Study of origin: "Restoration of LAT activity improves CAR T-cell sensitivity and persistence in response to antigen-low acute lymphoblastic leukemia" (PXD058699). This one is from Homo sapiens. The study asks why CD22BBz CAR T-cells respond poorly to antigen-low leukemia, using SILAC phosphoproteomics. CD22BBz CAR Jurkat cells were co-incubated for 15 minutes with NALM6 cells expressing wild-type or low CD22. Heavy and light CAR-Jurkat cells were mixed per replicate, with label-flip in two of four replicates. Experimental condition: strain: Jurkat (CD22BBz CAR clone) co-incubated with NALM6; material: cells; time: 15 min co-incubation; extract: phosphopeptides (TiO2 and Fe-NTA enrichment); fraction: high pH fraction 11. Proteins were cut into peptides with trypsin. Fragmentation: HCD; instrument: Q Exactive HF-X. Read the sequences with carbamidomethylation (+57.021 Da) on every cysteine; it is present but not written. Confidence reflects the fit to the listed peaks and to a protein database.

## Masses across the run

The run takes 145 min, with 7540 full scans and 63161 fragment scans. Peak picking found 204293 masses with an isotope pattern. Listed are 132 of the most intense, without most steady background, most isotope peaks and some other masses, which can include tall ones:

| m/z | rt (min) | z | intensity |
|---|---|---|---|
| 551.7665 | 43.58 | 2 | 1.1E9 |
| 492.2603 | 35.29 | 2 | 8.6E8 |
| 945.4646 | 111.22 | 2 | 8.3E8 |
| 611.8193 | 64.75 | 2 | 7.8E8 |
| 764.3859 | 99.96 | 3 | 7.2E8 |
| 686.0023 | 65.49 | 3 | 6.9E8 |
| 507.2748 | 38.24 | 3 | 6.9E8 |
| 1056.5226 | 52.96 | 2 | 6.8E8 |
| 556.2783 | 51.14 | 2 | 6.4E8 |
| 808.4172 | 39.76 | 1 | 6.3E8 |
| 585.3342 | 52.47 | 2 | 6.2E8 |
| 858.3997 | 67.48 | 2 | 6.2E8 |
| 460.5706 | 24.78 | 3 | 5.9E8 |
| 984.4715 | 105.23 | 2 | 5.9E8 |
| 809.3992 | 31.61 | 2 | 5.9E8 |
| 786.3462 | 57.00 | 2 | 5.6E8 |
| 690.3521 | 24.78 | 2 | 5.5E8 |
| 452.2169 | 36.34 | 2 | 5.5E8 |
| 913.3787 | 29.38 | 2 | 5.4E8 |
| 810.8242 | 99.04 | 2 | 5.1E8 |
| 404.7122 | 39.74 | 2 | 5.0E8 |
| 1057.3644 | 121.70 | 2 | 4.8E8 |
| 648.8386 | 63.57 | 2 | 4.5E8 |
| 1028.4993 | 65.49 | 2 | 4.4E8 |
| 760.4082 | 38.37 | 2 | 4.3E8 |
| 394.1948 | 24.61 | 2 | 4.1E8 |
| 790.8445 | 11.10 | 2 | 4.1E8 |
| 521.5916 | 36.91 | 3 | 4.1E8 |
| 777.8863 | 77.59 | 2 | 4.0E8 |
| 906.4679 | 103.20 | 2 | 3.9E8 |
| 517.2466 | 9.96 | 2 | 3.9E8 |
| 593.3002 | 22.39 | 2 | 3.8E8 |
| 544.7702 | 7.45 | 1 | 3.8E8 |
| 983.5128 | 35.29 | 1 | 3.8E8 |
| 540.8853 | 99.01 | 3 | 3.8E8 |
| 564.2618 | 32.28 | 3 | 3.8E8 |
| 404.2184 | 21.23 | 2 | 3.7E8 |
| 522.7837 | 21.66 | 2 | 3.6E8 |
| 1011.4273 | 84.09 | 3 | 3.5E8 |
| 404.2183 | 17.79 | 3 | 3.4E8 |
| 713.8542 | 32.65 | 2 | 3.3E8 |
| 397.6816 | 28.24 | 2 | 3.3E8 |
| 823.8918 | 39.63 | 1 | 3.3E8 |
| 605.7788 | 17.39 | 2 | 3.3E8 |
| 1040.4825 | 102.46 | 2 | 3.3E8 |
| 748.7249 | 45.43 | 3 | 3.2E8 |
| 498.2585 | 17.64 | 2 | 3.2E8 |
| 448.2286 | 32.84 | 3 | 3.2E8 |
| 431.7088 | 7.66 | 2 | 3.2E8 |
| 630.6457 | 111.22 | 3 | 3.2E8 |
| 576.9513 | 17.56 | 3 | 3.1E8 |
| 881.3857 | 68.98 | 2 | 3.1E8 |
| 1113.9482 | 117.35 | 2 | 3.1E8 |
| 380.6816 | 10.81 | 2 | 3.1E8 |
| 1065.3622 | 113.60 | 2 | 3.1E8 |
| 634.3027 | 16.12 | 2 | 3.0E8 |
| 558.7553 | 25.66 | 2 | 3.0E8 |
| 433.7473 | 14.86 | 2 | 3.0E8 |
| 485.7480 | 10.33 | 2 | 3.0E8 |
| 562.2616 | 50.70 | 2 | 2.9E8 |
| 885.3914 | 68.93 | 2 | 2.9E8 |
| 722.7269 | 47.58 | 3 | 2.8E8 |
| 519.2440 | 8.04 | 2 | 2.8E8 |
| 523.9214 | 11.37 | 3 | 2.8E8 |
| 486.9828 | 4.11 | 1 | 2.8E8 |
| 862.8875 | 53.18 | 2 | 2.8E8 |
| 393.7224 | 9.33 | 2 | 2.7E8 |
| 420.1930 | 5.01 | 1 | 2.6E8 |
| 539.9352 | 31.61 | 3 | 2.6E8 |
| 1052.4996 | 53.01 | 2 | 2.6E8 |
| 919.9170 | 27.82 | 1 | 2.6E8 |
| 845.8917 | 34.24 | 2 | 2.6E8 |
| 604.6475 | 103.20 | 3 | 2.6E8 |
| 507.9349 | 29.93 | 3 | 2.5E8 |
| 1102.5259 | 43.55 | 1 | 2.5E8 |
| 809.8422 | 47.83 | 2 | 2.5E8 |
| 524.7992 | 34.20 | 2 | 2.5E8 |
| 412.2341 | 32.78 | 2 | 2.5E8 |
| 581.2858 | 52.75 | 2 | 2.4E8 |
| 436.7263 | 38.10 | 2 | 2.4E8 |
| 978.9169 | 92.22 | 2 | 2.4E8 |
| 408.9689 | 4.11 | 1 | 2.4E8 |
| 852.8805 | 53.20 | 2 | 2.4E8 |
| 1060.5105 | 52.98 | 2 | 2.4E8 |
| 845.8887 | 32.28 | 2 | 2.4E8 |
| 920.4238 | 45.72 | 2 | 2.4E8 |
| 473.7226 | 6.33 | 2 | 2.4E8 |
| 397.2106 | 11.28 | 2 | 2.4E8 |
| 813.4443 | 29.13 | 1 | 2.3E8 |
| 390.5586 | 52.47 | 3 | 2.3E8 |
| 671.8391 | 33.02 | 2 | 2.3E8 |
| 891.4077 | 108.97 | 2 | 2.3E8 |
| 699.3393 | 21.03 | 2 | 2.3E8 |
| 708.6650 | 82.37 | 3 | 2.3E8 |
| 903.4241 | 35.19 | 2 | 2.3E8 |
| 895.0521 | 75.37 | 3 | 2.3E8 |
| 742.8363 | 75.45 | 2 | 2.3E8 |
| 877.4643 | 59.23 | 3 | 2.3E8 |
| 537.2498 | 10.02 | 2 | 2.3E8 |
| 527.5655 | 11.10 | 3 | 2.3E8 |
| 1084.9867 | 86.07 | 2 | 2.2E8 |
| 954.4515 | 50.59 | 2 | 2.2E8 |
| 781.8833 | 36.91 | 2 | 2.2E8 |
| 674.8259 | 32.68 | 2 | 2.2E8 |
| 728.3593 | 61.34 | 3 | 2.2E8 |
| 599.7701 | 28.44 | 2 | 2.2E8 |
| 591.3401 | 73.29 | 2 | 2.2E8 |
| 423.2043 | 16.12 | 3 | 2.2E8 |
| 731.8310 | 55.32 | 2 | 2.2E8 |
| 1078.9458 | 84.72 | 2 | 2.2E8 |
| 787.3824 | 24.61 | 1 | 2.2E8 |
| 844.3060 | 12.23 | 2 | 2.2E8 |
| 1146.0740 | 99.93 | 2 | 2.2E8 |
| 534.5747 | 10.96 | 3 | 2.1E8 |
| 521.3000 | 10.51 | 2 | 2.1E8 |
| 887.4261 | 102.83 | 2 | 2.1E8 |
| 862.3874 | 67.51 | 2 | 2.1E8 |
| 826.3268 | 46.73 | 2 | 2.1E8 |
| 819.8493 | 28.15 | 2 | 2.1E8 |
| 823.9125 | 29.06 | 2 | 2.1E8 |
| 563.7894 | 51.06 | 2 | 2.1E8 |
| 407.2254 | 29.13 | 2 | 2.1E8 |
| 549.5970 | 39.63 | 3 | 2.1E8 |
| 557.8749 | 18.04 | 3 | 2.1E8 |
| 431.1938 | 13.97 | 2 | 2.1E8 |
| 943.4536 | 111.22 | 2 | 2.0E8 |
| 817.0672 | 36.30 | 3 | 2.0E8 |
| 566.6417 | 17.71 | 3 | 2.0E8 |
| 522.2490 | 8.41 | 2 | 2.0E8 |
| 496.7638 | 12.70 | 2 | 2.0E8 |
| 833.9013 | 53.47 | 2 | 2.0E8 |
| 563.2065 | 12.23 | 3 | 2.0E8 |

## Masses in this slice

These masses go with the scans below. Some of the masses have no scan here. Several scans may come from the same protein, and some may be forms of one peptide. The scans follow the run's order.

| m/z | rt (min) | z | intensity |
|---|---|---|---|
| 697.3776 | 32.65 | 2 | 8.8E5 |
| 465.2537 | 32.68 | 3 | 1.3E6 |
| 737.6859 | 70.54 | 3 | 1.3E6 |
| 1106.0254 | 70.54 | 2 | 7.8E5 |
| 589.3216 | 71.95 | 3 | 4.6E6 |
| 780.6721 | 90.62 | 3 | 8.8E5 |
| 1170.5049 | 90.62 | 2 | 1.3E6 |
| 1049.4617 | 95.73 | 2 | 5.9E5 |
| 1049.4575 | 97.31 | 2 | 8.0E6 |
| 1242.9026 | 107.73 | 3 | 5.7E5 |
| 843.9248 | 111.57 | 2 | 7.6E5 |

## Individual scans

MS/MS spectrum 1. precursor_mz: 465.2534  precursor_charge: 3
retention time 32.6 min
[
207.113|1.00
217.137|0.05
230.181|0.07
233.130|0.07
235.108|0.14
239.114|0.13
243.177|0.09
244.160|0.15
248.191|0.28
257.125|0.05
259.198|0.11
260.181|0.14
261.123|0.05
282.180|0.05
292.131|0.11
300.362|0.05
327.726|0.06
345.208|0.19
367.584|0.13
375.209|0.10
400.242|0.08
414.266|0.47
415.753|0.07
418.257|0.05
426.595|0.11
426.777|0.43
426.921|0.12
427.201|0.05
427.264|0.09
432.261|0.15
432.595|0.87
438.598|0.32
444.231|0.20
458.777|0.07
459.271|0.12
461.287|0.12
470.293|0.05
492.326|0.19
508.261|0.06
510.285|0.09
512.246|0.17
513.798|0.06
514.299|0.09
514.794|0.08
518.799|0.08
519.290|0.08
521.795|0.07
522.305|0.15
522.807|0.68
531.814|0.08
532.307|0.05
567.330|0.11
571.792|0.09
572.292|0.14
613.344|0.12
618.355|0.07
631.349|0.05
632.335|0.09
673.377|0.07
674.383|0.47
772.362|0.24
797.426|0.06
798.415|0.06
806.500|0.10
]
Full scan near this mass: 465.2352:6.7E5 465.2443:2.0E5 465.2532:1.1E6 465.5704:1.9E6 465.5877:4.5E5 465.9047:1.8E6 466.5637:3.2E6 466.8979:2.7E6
Peak annotations:
492.33,y4
327.73,y5²⁺ +R(+6)
426.78,y7²⁺ +PT
510.29,y8²⁺ +S(ph)
260.18,b2 +R(+6)P
375.21,b3 +D
418.26,y7-NH3²⁺
461.29,y8-H3PO4²⁺
518.80,y9-H3PO4²⁺
567.33,y10-H3PO4²⁺
444.23,b4-H3PO4
432.60,p-H3PO4³⁺
First choice: R(+6)PDS(ph)PTR(+6)PTLR(+6), probability 0.99
From: [F-actin]-monooxygenase MICAL3 (MICAL3, Q7RTP6)

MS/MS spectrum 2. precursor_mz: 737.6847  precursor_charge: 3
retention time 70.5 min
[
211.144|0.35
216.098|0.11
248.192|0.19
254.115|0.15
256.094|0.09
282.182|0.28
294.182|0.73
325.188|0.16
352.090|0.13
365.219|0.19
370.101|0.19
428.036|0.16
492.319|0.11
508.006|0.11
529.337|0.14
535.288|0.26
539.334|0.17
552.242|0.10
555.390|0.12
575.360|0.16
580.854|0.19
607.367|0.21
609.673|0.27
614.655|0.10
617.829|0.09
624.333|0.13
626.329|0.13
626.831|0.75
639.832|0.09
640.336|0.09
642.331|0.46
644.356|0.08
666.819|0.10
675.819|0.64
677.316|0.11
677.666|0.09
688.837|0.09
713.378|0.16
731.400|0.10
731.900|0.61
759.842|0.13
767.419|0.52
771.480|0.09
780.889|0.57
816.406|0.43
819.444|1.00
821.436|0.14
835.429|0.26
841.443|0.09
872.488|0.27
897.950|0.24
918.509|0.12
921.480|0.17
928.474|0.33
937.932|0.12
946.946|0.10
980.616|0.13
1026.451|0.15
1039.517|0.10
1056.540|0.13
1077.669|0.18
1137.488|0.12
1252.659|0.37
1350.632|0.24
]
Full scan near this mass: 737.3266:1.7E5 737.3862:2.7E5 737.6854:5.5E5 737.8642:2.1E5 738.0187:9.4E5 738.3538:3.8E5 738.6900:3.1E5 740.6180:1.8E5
Peak annotations:
529.34,y4
644.36,y5 +D
1026.45,y8 +SQS(ph)
1350.63,y11 +PVQ
675.82,y11²⁺
780.89,y13²⁺ +PL
816.41,y14²⁺ +A
921.48,y16²⁺ +PL
614.66,y16³⁺
370.10,b3 +TST(ph)
713.38,y6-H3PO4
841.44,y7-H3PO4
928.47,y8-H3PO4
1056.54,y9-H3PO4
1137.49,y9-NH3
1252.66,y11-H3PO4
626.83,y11-H3PO4²⁺
666.82,y11-H2O²⁺
731.90,y13-H3PO4²⁺
767.42,y14-H3PO4²⁺
872.49,y16-H3PO4²⁺
352.09,b3-H2O
1039.52,b10-H2O
211.14,internal PL
216.10,internal QS
282.18,internal PLA
325.19,internal PVQ
492.32,internal PLAPL
First choice: TST(ph)PLAPLPVQSQS(ph)DTK(+4)DR(+6), probability 0.40 / T(ph)STPLAPLPVQSQS(ph)DTK(+4)DR(+6), probability 0.25 / TS(ph)TPLAPLPVQSQS(ph)DTK(+4)DR(+6), probability 0.15 / TST(ph)PLAPLPVQS(ph)QSDTK(+4)DR(+6), probability 0.10
From: [F-actin]-monooxygenase MICAL3 (MICAL3, Q7RTP6)

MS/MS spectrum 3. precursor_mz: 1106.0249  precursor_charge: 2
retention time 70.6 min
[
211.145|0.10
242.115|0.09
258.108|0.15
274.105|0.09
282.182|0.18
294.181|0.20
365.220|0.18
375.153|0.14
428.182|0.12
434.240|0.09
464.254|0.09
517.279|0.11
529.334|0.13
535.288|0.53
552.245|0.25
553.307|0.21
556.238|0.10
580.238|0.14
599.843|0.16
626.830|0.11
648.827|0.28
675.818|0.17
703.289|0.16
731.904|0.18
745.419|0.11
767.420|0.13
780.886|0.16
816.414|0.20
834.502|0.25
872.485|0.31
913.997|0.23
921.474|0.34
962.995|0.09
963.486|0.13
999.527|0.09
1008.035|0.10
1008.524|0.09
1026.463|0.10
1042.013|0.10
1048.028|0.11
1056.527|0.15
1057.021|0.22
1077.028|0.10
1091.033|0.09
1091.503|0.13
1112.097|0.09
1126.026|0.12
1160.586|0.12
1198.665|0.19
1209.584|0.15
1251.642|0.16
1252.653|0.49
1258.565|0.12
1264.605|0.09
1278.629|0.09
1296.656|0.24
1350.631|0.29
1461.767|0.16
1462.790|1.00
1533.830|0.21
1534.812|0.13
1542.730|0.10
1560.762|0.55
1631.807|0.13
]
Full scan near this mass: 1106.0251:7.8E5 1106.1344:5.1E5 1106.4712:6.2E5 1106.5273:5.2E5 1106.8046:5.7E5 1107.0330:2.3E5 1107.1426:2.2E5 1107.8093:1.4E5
Peak annotations:
529.33,y4
1350.63,y11
675.82,y11²⁺
1560.76,y13 +PL
780.89,y13²⁺
1631.81,y14 +A
816.41,y14²⁺
921.47,y16²⁺ +PL
580.24,b5
1056.53,y9-H3PO4
1252.65,y11-H3PO4
626.83,y11-H3PO4²⁺
1462.79,y13-H3PO4
731.90,y13-H3PO4²⁺
1533.83,y14-H3PO4
767.42,y14-H3PO4²⁺
872.49,y16-H3PO4²⁺
963.00,y17-H3PO4²⁺
552.25,a5
211.15,internal PL
282.18,internal PLA
First choice: TST(ph)PLAPLPVQSQS(ph)DTK(+4)DR(+6), probability 0.40 / TST(ph)PLAPLPVQS(ph)QSDTK(+4)DR(+6), probability 0.40
From: [F-actin]-monooxygenase MICAL3 (MICAL3, Q7RTP6), if the peptide is right

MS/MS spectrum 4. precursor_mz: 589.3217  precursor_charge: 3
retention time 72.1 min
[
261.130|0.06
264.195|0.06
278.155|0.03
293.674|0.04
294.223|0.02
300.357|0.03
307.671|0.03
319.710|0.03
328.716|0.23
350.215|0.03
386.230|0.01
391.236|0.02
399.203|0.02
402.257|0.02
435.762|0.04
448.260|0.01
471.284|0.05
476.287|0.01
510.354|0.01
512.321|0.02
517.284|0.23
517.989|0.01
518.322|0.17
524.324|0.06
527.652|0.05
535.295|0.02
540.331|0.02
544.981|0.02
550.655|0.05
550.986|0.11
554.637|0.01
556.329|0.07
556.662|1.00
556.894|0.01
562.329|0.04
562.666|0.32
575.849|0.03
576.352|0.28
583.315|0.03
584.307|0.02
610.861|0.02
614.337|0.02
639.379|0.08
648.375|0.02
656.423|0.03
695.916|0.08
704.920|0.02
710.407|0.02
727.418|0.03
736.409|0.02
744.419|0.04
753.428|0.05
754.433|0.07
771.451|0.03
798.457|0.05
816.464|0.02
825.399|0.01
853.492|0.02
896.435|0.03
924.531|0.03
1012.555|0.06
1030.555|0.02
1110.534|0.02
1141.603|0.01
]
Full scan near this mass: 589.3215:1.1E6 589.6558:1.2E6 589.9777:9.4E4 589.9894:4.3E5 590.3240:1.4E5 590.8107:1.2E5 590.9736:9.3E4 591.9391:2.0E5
Peak annotations:
264.20,y4²⁺
656.42,y5 +E
328.72,y5²⁺
771.45,y6 +D
386.23,y6²⁺
435.76,y7²⁺ +V
471.28,y8²⁺ +A
576.35,y10²⁺ +PL
278.16,b2 +DR(+6)
391.24,b3 +L
448.26,b4 +G
825.40,b7 +S(ph)PL
896.44,b8 +A
1110.53,b10 +VD
510.35,y4-NH3
319.71,y5-H2O²⁺
754.43,y6-NH3
853.49,y7-NH3
924.53,y8-NH3
610.86,y11-H3PO4²⁺
639.38,y12-H3PO4²⁺
695.92,y13-H3PO4²⁺
261.13,b2-NH3
517.28,b5-H3PO4
614.34,b6-H3PO4
307.67,b6-H3PO4²⁺
727.42,b7-H3PO4
798.46,b8-H3PO4
1012.56,b10-H3PO4
1141.60,b11-H3PO4
744.42,b14-H3PO4²⁺
556.66,p-H3PO4³⁺
583.32,p-H2O³⁺
First choice: DR(+6)LGS(ph)PLAVDEALR(+6)R(+6), probability 0.99
From: [F-actin]-monooxygenase MICAL3 (MICAL3, Q7RTP6)

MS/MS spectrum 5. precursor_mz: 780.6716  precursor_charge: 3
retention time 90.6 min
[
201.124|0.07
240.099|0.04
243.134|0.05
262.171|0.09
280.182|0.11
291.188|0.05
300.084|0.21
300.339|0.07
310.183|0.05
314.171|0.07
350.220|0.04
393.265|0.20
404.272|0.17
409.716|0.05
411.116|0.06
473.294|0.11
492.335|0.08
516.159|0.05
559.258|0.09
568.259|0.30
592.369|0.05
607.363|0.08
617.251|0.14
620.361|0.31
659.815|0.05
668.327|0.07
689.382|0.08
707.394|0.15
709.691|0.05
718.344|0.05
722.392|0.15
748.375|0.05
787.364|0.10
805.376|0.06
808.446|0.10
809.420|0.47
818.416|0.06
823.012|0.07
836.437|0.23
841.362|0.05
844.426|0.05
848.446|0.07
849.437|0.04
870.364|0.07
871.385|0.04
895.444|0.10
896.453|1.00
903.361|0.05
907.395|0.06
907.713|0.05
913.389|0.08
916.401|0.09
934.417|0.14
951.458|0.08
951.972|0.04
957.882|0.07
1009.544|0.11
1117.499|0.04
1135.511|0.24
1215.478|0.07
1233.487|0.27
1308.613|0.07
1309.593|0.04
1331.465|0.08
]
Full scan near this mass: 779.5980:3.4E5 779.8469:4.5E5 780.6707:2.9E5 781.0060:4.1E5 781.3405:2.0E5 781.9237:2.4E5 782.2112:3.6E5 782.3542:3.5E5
Peak annotations:
280.18,y2 +EK(+4)
393.27,y3 +L
492.34,y4 +V
607.36,y5 +D
722.39,y6 +D
809.42,y7 +S
896.45,y8 +S
1009.54,y9 +L
291.19,b2 +R(+6)Q
404.27,b3 +L
718.34,b5 +S(ph)F
805.38,b6 +S
934.42,b7 +E
1331.47,b10 +DS(ph)D
262.17,y2-H2O
1308.61,y12-H3PO4
473.29,b4-H3PO4
620.36,b5-H3PO4
707.39,b6-H3PO4
787.36,b6-H2O
836.44,b7-H3PO4
916.40,b7-H2O
951.46,b8-H3PO4
1233.49,b10-H3PO4
617.25,b10-H3PO4²⁺
201.12,internal LS
243.13,internal LE
First choice: R(+6)QLS(ph)FSEDS(ph)DLSSDDVLEK(+4), probability 0.99
From: [F-actin]-monooxygenase MICAL3 (MICAL3, Q7RTP6)

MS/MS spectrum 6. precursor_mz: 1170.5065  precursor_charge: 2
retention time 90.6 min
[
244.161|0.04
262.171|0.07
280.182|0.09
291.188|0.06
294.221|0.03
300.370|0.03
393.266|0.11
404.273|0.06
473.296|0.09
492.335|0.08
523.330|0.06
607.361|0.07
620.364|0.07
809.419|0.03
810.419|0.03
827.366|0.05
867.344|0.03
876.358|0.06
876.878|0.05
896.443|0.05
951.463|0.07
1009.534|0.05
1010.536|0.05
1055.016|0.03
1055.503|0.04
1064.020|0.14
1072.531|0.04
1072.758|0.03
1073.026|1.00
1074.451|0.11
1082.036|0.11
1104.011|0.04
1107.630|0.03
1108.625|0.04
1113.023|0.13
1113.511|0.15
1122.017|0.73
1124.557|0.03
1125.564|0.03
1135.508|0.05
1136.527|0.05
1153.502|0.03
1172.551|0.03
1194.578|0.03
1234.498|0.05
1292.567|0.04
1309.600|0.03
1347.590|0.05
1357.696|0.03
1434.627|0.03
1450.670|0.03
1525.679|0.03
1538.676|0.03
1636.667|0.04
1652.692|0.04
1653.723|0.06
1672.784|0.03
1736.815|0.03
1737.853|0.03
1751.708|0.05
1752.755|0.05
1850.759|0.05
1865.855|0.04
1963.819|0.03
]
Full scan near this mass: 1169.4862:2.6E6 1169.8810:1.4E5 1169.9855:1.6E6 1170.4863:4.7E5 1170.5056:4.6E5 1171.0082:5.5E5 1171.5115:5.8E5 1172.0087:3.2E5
The same neutral mass as scan 5, in a different charge state and at about the same time. Shared peaks include that scan's b3, y2, y3, y4, y5, y7, y8 and y9.
Peak annotations:
280.18,y2 +EK(+4)
393.27,y3 +L
492.34,y4 +V
607.36,y5 +D
809.42,y7 +SD
896.44,y8 +S
1009.53,y9 +L
1124.56,y10 +D
291.19,b2 +R(+6)Q
404.27,b3 +L
262.17,y2-H2O
1751.71,y15-H2O
876.36,y15-H2O²⁺
473.30,b4-H3PO4
620.36,b5-H3PO4
951.46,b8-H3PO4
1010.54,y9 13C
1125.56,y10 13C
First choice: R(+6)QLS(ph)FSEDS(ph)DLSSDDVLEK(+4), probability 0.75 / R(+6)QLSFS(ph)EDS(ph)DLSSDDVLEK(+4), probability 0.20
From: [F-actin]-monooxygenase MICAL3 (MICAL3, Q7RTP6)

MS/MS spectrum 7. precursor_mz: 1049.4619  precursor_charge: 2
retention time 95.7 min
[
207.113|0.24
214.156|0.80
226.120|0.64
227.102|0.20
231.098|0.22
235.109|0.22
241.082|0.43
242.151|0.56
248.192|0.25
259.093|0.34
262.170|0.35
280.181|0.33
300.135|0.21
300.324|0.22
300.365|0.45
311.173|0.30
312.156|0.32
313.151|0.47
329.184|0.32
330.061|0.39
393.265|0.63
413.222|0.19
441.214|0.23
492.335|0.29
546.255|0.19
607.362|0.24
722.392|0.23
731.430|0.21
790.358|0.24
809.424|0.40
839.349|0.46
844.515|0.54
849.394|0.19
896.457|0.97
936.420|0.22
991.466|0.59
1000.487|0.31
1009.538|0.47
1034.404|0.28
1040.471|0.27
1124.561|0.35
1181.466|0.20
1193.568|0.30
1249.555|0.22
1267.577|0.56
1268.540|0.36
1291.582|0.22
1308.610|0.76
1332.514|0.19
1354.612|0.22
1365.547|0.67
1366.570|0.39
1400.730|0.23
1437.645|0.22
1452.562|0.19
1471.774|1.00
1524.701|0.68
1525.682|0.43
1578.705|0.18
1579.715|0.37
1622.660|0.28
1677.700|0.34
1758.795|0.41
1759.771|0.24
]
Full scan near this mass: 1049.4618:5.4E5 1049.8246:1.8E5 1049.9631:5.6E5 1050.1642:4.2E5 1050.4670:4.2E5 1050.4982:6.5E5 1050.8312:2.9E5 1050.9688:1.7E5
Against scan 5, this peptide measures about 242.08 Da lighter. Recurring here: that scan's y2, y3, y4, y5, y6, y7, y8 and y9.
Peak annotations:
280.18,y2 +EK(+4)
393.27,y3 +L
492.34,y4 +V
607.36,y5 +D
722.39,y6 +D
809.42,y7 +S
896.46,y8 +S
1009.54,y9 +L
1124.56,y10 +D
1291.58,y11 +S(ph)
1622.66,y14 +SED
242.15,b2 +QL
329.18,b3 +S
262.17,y2-H2O
1308.61,y12-H3PO4
1437.65,y13-H3PO4
1524.70,y14-H3PO4
1758.80,y16-H3PO4
311.17,b3-H2O
312.16,b3-NH3
546.26,b5-NH3
214.16,a2
207.11,internal SF-CO
235.11,internal SF
First choice: QLSFSEDS(ph)DLSSDDVLEK(+4), probability 0.99
From: [F-actin]-monooxygenase MICAL3 (MICAL3, Q7RTP6)

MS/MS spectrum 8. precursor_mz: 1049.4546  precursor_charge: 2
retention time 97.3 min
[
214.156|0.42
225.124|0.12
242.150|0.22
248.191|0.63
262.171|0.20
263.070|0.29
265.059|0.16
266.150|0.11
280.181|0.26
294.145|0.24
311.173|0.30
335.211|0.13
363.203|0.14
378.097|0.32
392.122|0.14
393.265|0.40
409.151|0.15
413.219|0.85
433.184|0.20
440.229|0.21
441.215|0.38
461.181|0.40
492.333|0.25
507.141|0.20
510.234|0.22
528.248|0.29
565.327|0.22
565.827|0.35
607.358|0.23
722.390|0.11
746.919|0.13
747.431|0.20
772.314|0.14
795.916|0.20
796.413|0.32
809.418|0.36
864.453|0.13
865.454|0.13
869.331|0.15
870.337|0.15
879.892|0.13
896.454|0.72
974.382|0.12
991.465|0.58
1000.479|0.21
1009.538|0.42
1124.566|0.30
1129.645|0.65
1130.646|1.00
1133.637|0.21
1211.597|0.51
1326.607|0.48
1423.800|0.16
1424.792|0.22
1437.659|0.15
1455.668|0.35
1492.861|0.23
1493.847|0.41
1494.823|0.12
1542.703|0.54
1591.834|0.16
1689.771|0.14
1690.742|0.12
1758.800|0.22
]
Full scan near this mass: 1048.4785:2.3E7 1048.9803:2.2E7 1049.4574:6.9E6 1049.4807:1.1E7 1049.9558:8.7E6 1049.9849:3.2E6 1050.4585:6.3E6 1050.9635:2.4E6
The same precursor as scan 7, but 2 min later. A modification may sit on another residue here, which would move the fragments between the two sites. Shared peaks include that scan's y3, y4, y5, y6, y7, y8, y9 and y10.
Peak annotations:
280.18,y2 +EK(+4)
393.27,y3 +L
492.33,y4 +V
607.36,y5 +D
722.39,y6 +D
809.42,y7 +S
896.45,y8 +S
1009.54,y9 +L
1124.57,y10 +D
1211.60,y11 +S
1455.67,y13 +ED
1542.70,y14 +S
1689.77,y15 +F
242.15,b2 +QL
409.15,b3 +S(ph)
262.17,y2-H2O
1437.66,y13-H2O
1758.80,y16-H3PO4
879.89,y16-H3PO4²⁺
225.12,b2-NH3
311.17,b3-H3PO4
392.12,b3-NH3
214.16,a2
1000.48,p-H3PO4²⁺
First choice: QLS(ph)FSEDSDLSSDDVLEK(+4), probability 0.99
From: [F-actin]-monooxygenase MICAL3 (MICAL3, Q7RTP6)

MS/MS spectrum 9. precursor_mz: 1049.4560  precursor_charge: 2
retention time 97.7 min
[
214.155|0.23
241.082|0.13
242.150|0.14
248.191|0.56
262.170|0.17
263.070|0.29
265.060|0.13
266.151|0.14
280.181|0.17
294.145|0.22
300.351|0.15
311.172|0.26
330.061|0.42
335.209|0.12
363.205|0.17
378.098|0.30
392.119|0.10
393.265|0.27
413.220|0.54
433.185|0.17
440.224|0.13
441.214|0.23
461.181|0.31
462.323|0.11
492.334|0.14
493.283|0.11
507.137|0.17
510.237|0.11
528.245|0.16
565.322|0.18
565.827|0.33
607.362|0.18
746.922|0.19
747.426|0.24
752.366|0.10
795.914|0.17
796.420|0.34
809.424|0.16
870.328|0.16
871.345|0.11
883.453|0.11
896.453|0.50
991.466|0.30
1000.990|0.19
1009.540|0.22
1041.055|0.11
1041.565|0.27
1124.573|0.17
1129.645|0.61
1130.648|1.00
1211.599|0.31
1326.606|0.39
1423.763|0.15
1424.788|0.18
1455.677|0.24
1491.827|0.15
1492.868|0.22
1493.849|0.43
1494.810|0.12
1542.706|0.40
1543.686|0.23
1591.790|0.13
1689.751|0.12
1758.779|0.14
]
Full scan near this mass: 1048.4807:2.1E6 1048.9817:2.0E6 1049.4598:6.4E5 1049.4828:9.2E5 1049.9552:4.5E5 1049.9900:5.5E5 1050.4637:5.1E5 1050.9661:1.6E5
Same precursor as scan 8 and at about the same time. The peaks in common include scan 8's y7, y8, y9, y10, y11, y13, y14 and y15.
Peak annotations:
280.18,y2 +EK(+4)
393.27,y3 +L
492.33,y4 +V
607.36,y5 +D
809.42,y7 +SD
896.45,y8 +S
1009.54,y9 +L
1124.57,y10 +D
1211.60,y11 +S
1455.68,y13 +ED
1542.71,y14 +S
1689.75,y15 +F
242.15,b2 +QL
262.17,y2-H2O
1758.78,y16-H3PO4
311.17,b3-H3PO4
392.12,b3-NH3
214.16,a2
First choice: QLS(ph)FSEDSDLSSDDVLEK(+4), probability 0.99
From: [F-actin]-monooxygenase MICAL3 (MICAL3, Q7RTP6)

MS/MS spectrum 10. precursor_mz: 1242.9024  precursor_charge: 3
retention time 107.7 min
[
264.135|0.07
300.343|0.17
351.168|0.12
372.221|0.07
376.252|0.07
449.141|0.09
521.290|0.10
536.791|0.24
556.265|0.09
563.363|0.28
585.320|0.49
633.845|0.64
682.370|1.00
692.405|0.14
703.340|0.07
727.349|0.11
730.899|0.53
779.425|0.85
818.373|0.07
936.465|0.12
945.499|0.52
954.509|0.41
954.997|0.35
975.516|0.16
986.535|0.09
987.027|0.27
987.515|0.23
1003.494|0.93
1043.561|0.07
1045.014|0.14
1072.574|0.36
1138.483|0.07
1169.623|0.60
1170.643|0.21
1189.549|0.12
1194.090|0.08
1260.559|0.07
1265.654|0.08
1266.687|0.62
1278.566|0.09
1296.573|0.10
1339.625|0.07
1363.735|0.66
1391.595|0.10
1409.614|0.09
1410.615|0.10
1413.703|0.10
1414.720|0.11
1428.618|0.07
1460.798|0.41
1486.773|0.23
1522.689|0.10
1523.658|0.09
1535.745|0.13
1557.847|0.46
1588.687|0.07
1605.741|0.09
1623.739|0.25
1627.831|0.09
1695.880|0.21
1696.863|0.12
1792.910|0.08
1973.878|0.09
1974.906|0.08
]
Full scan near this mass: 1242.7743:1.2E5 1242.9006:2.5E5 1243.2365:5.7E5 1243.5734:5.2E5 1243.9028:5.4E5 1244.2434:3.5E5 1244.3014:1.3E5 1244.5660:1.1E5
Peak annotations:
563.36,y5
692.41,y6 +E
975.52,y9 +PGE
1072.57,y10 +P
536.79,y10²⁺
1169.62,y11 +P
585.32,y11²⁺
1266.69,y12 +P
633.85,y12²⁺
1363.74,y13 +P
682.37,y13²⁺
1460.80,y14 +P
730.90,y14²⁺
1557.85,y15 +P
779.43,y15²⁺
1003.49,y19²⁺
1296.57,b13
954.51,y19-H3PO4²⁺
1045.01,y20-H3PO4²⁺
703.34,b7-H2O
818.37,b8-NH3
1278.57,b13-H2O
1409.61,b14-H2O
1522.69,b15-H2O
1523.66,b15-NH3
1623.74,b16-H3PO4
449.14,internal PPSS(ph)
1410.62,b14-H2O 13C
First choice: TLGSQSFNTSDSAMLT(ph)PPSS(ph)PPPPPPPGEEPATLR(+6), probability 0.55 / TLGSQSFNTSDSAMLT(ph)PPS(ph)SPPPPPPPGEEPATLR(+6), probability 0.20
From: [F-actin]-monooxygenase MICAL3 (MICAL3, Q7RTP6), if the peptide is right

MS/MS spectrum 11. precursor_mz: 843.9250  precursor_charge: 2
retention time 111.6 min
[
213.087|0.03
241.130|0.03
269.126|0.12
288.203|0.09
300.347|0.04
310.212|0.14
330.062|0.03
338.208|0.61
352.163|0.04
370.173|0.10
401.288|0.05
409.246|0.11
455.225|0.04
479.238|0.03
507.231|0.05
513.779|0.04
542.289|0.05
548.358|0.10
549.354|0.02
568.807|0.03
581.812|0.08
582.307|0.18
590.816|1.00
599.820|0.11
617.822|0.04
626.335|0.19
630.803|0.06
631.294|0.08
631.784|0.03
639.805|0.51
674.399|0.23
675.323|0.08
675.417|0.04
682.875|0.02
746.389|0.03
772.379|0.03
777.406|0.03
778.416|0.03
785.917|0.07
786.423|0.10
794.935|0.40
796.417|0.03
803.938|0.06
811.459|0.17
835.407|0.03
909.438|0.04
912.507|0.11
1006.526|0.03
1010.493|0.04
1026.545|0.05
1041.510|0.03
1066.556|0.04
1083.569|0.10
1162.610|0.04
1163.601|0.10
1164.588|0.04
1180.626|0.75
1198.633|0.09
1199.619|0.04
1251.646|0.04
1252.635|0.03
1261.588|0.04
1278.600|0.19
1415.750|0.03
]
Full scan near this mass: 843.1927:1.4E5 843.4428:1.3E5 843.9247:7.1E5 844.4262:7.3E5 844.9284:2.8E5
Peak annotations:
288.20,y2 +IR
401.29,y3 +L
548.36,y4 +F
772.38,y6 +GS(ph)
909.44,y7 +H
455.23,y7²⁺
1010.49,y8 +T
1278.60,y11 +PGN
639.81,y11²⁺
675.32,y12²⁺ +A
338.21,b3 +(pyro)-QLL
409.25,b4 +A
778.42,b8
674.40,y6-H3PO4
811.46,y7-H3PO4
912.51,y8-H3PO4
1026.55,y9-H3PO4
513.78,y9-H3PO4²⁺
1083.57,y10-H3PO4
542.29,y10-H3PO4²⁺
1180.63,y11-H3PO4
1261.59,y11-NH3
590.82,y11-H3PO4²⁺
630.80,y11-H2O²⁺
631.29,y11-NH3²⁺
626.34,y12-H3PO4²⁺
682.88,y13-H3PO4²⁺
1041.51,b11-H3PO4
310.21,a3
794.94,p-H3PO4²⁺
835.41,p-NH3²⁺
269.13,internal PGN
370.17,internal PGNT
507.23,internal PGNTH
First choice: (pyro)-QLLAPGNTHGS(ph)FLIR, probability 0.99
From: Tyrosine-protein kinase Lck (LCK, P06239)

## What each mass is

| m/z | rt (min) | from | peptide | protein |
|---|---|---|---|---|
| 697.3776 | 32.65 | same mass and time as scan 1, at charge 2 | R(+6)PDS(ph)PTR(+6)PTLR(+6) | MICAL3 |
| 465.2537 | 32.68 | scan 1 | R(+6)PDS(ph)PTR(+6)PTLR(+6) | MICAL3 |
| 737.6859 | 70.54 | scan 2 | TST(ph)PLAPLPVQSQS(ph)DTK(+4)DR(+6) (site uncertain) | MICAL3 |
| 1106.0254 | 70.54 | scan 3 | TST(ph)PLAPLPVQSQS(ph)DTK(+4)DR(+6) (only a guess) | MICAL3, if the peptide is right |
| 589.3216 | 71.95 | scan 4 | DR(+6)LGS(ph)PLAVDEALR(+6)R(+6) | MICAL3 |
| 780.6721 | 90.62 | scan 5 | R(+6)QLS(ph)FSEDS(ph)DLSSDDVLEK(+4) | MICAL3 |
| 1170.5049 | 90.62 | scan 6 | R(+6)QLS(ph)FSEDS(ph)DLSSDDVLEK(+4) (site uncertain) | MICAL3 |
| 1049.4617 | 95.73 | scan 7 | QLSFSEDS(ph)DLSSDDVLEK(+4) | MICAL3 |
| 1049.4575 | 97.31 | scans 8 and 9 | QLS(ph)FSEDSDLSSDDVLEK(+4) | MICAL3 |
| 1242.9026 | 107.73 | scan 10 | TLGSQSFNTSDSAMLT(ph)PPSS(ph)PPPPPPPGEEPATLR(+6) (uncertain) | MICAL3, if the peptide is right |
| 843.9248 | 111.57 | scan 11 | (pyro)-QLLAPGNTHGS(ph)FLIR | LCK |

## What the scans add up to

- Scans 1, 2, 4, 5, 6, 7, 8 and 9: 5 peptides of [F-actin]-monooxygenase MICAL3 (MICAL3, Q7RTP6). These scans cover residues 1289-1320, 1646-1656 and 1789-1807 of its 2002 residues. Scans 3 and 10 may belong here too.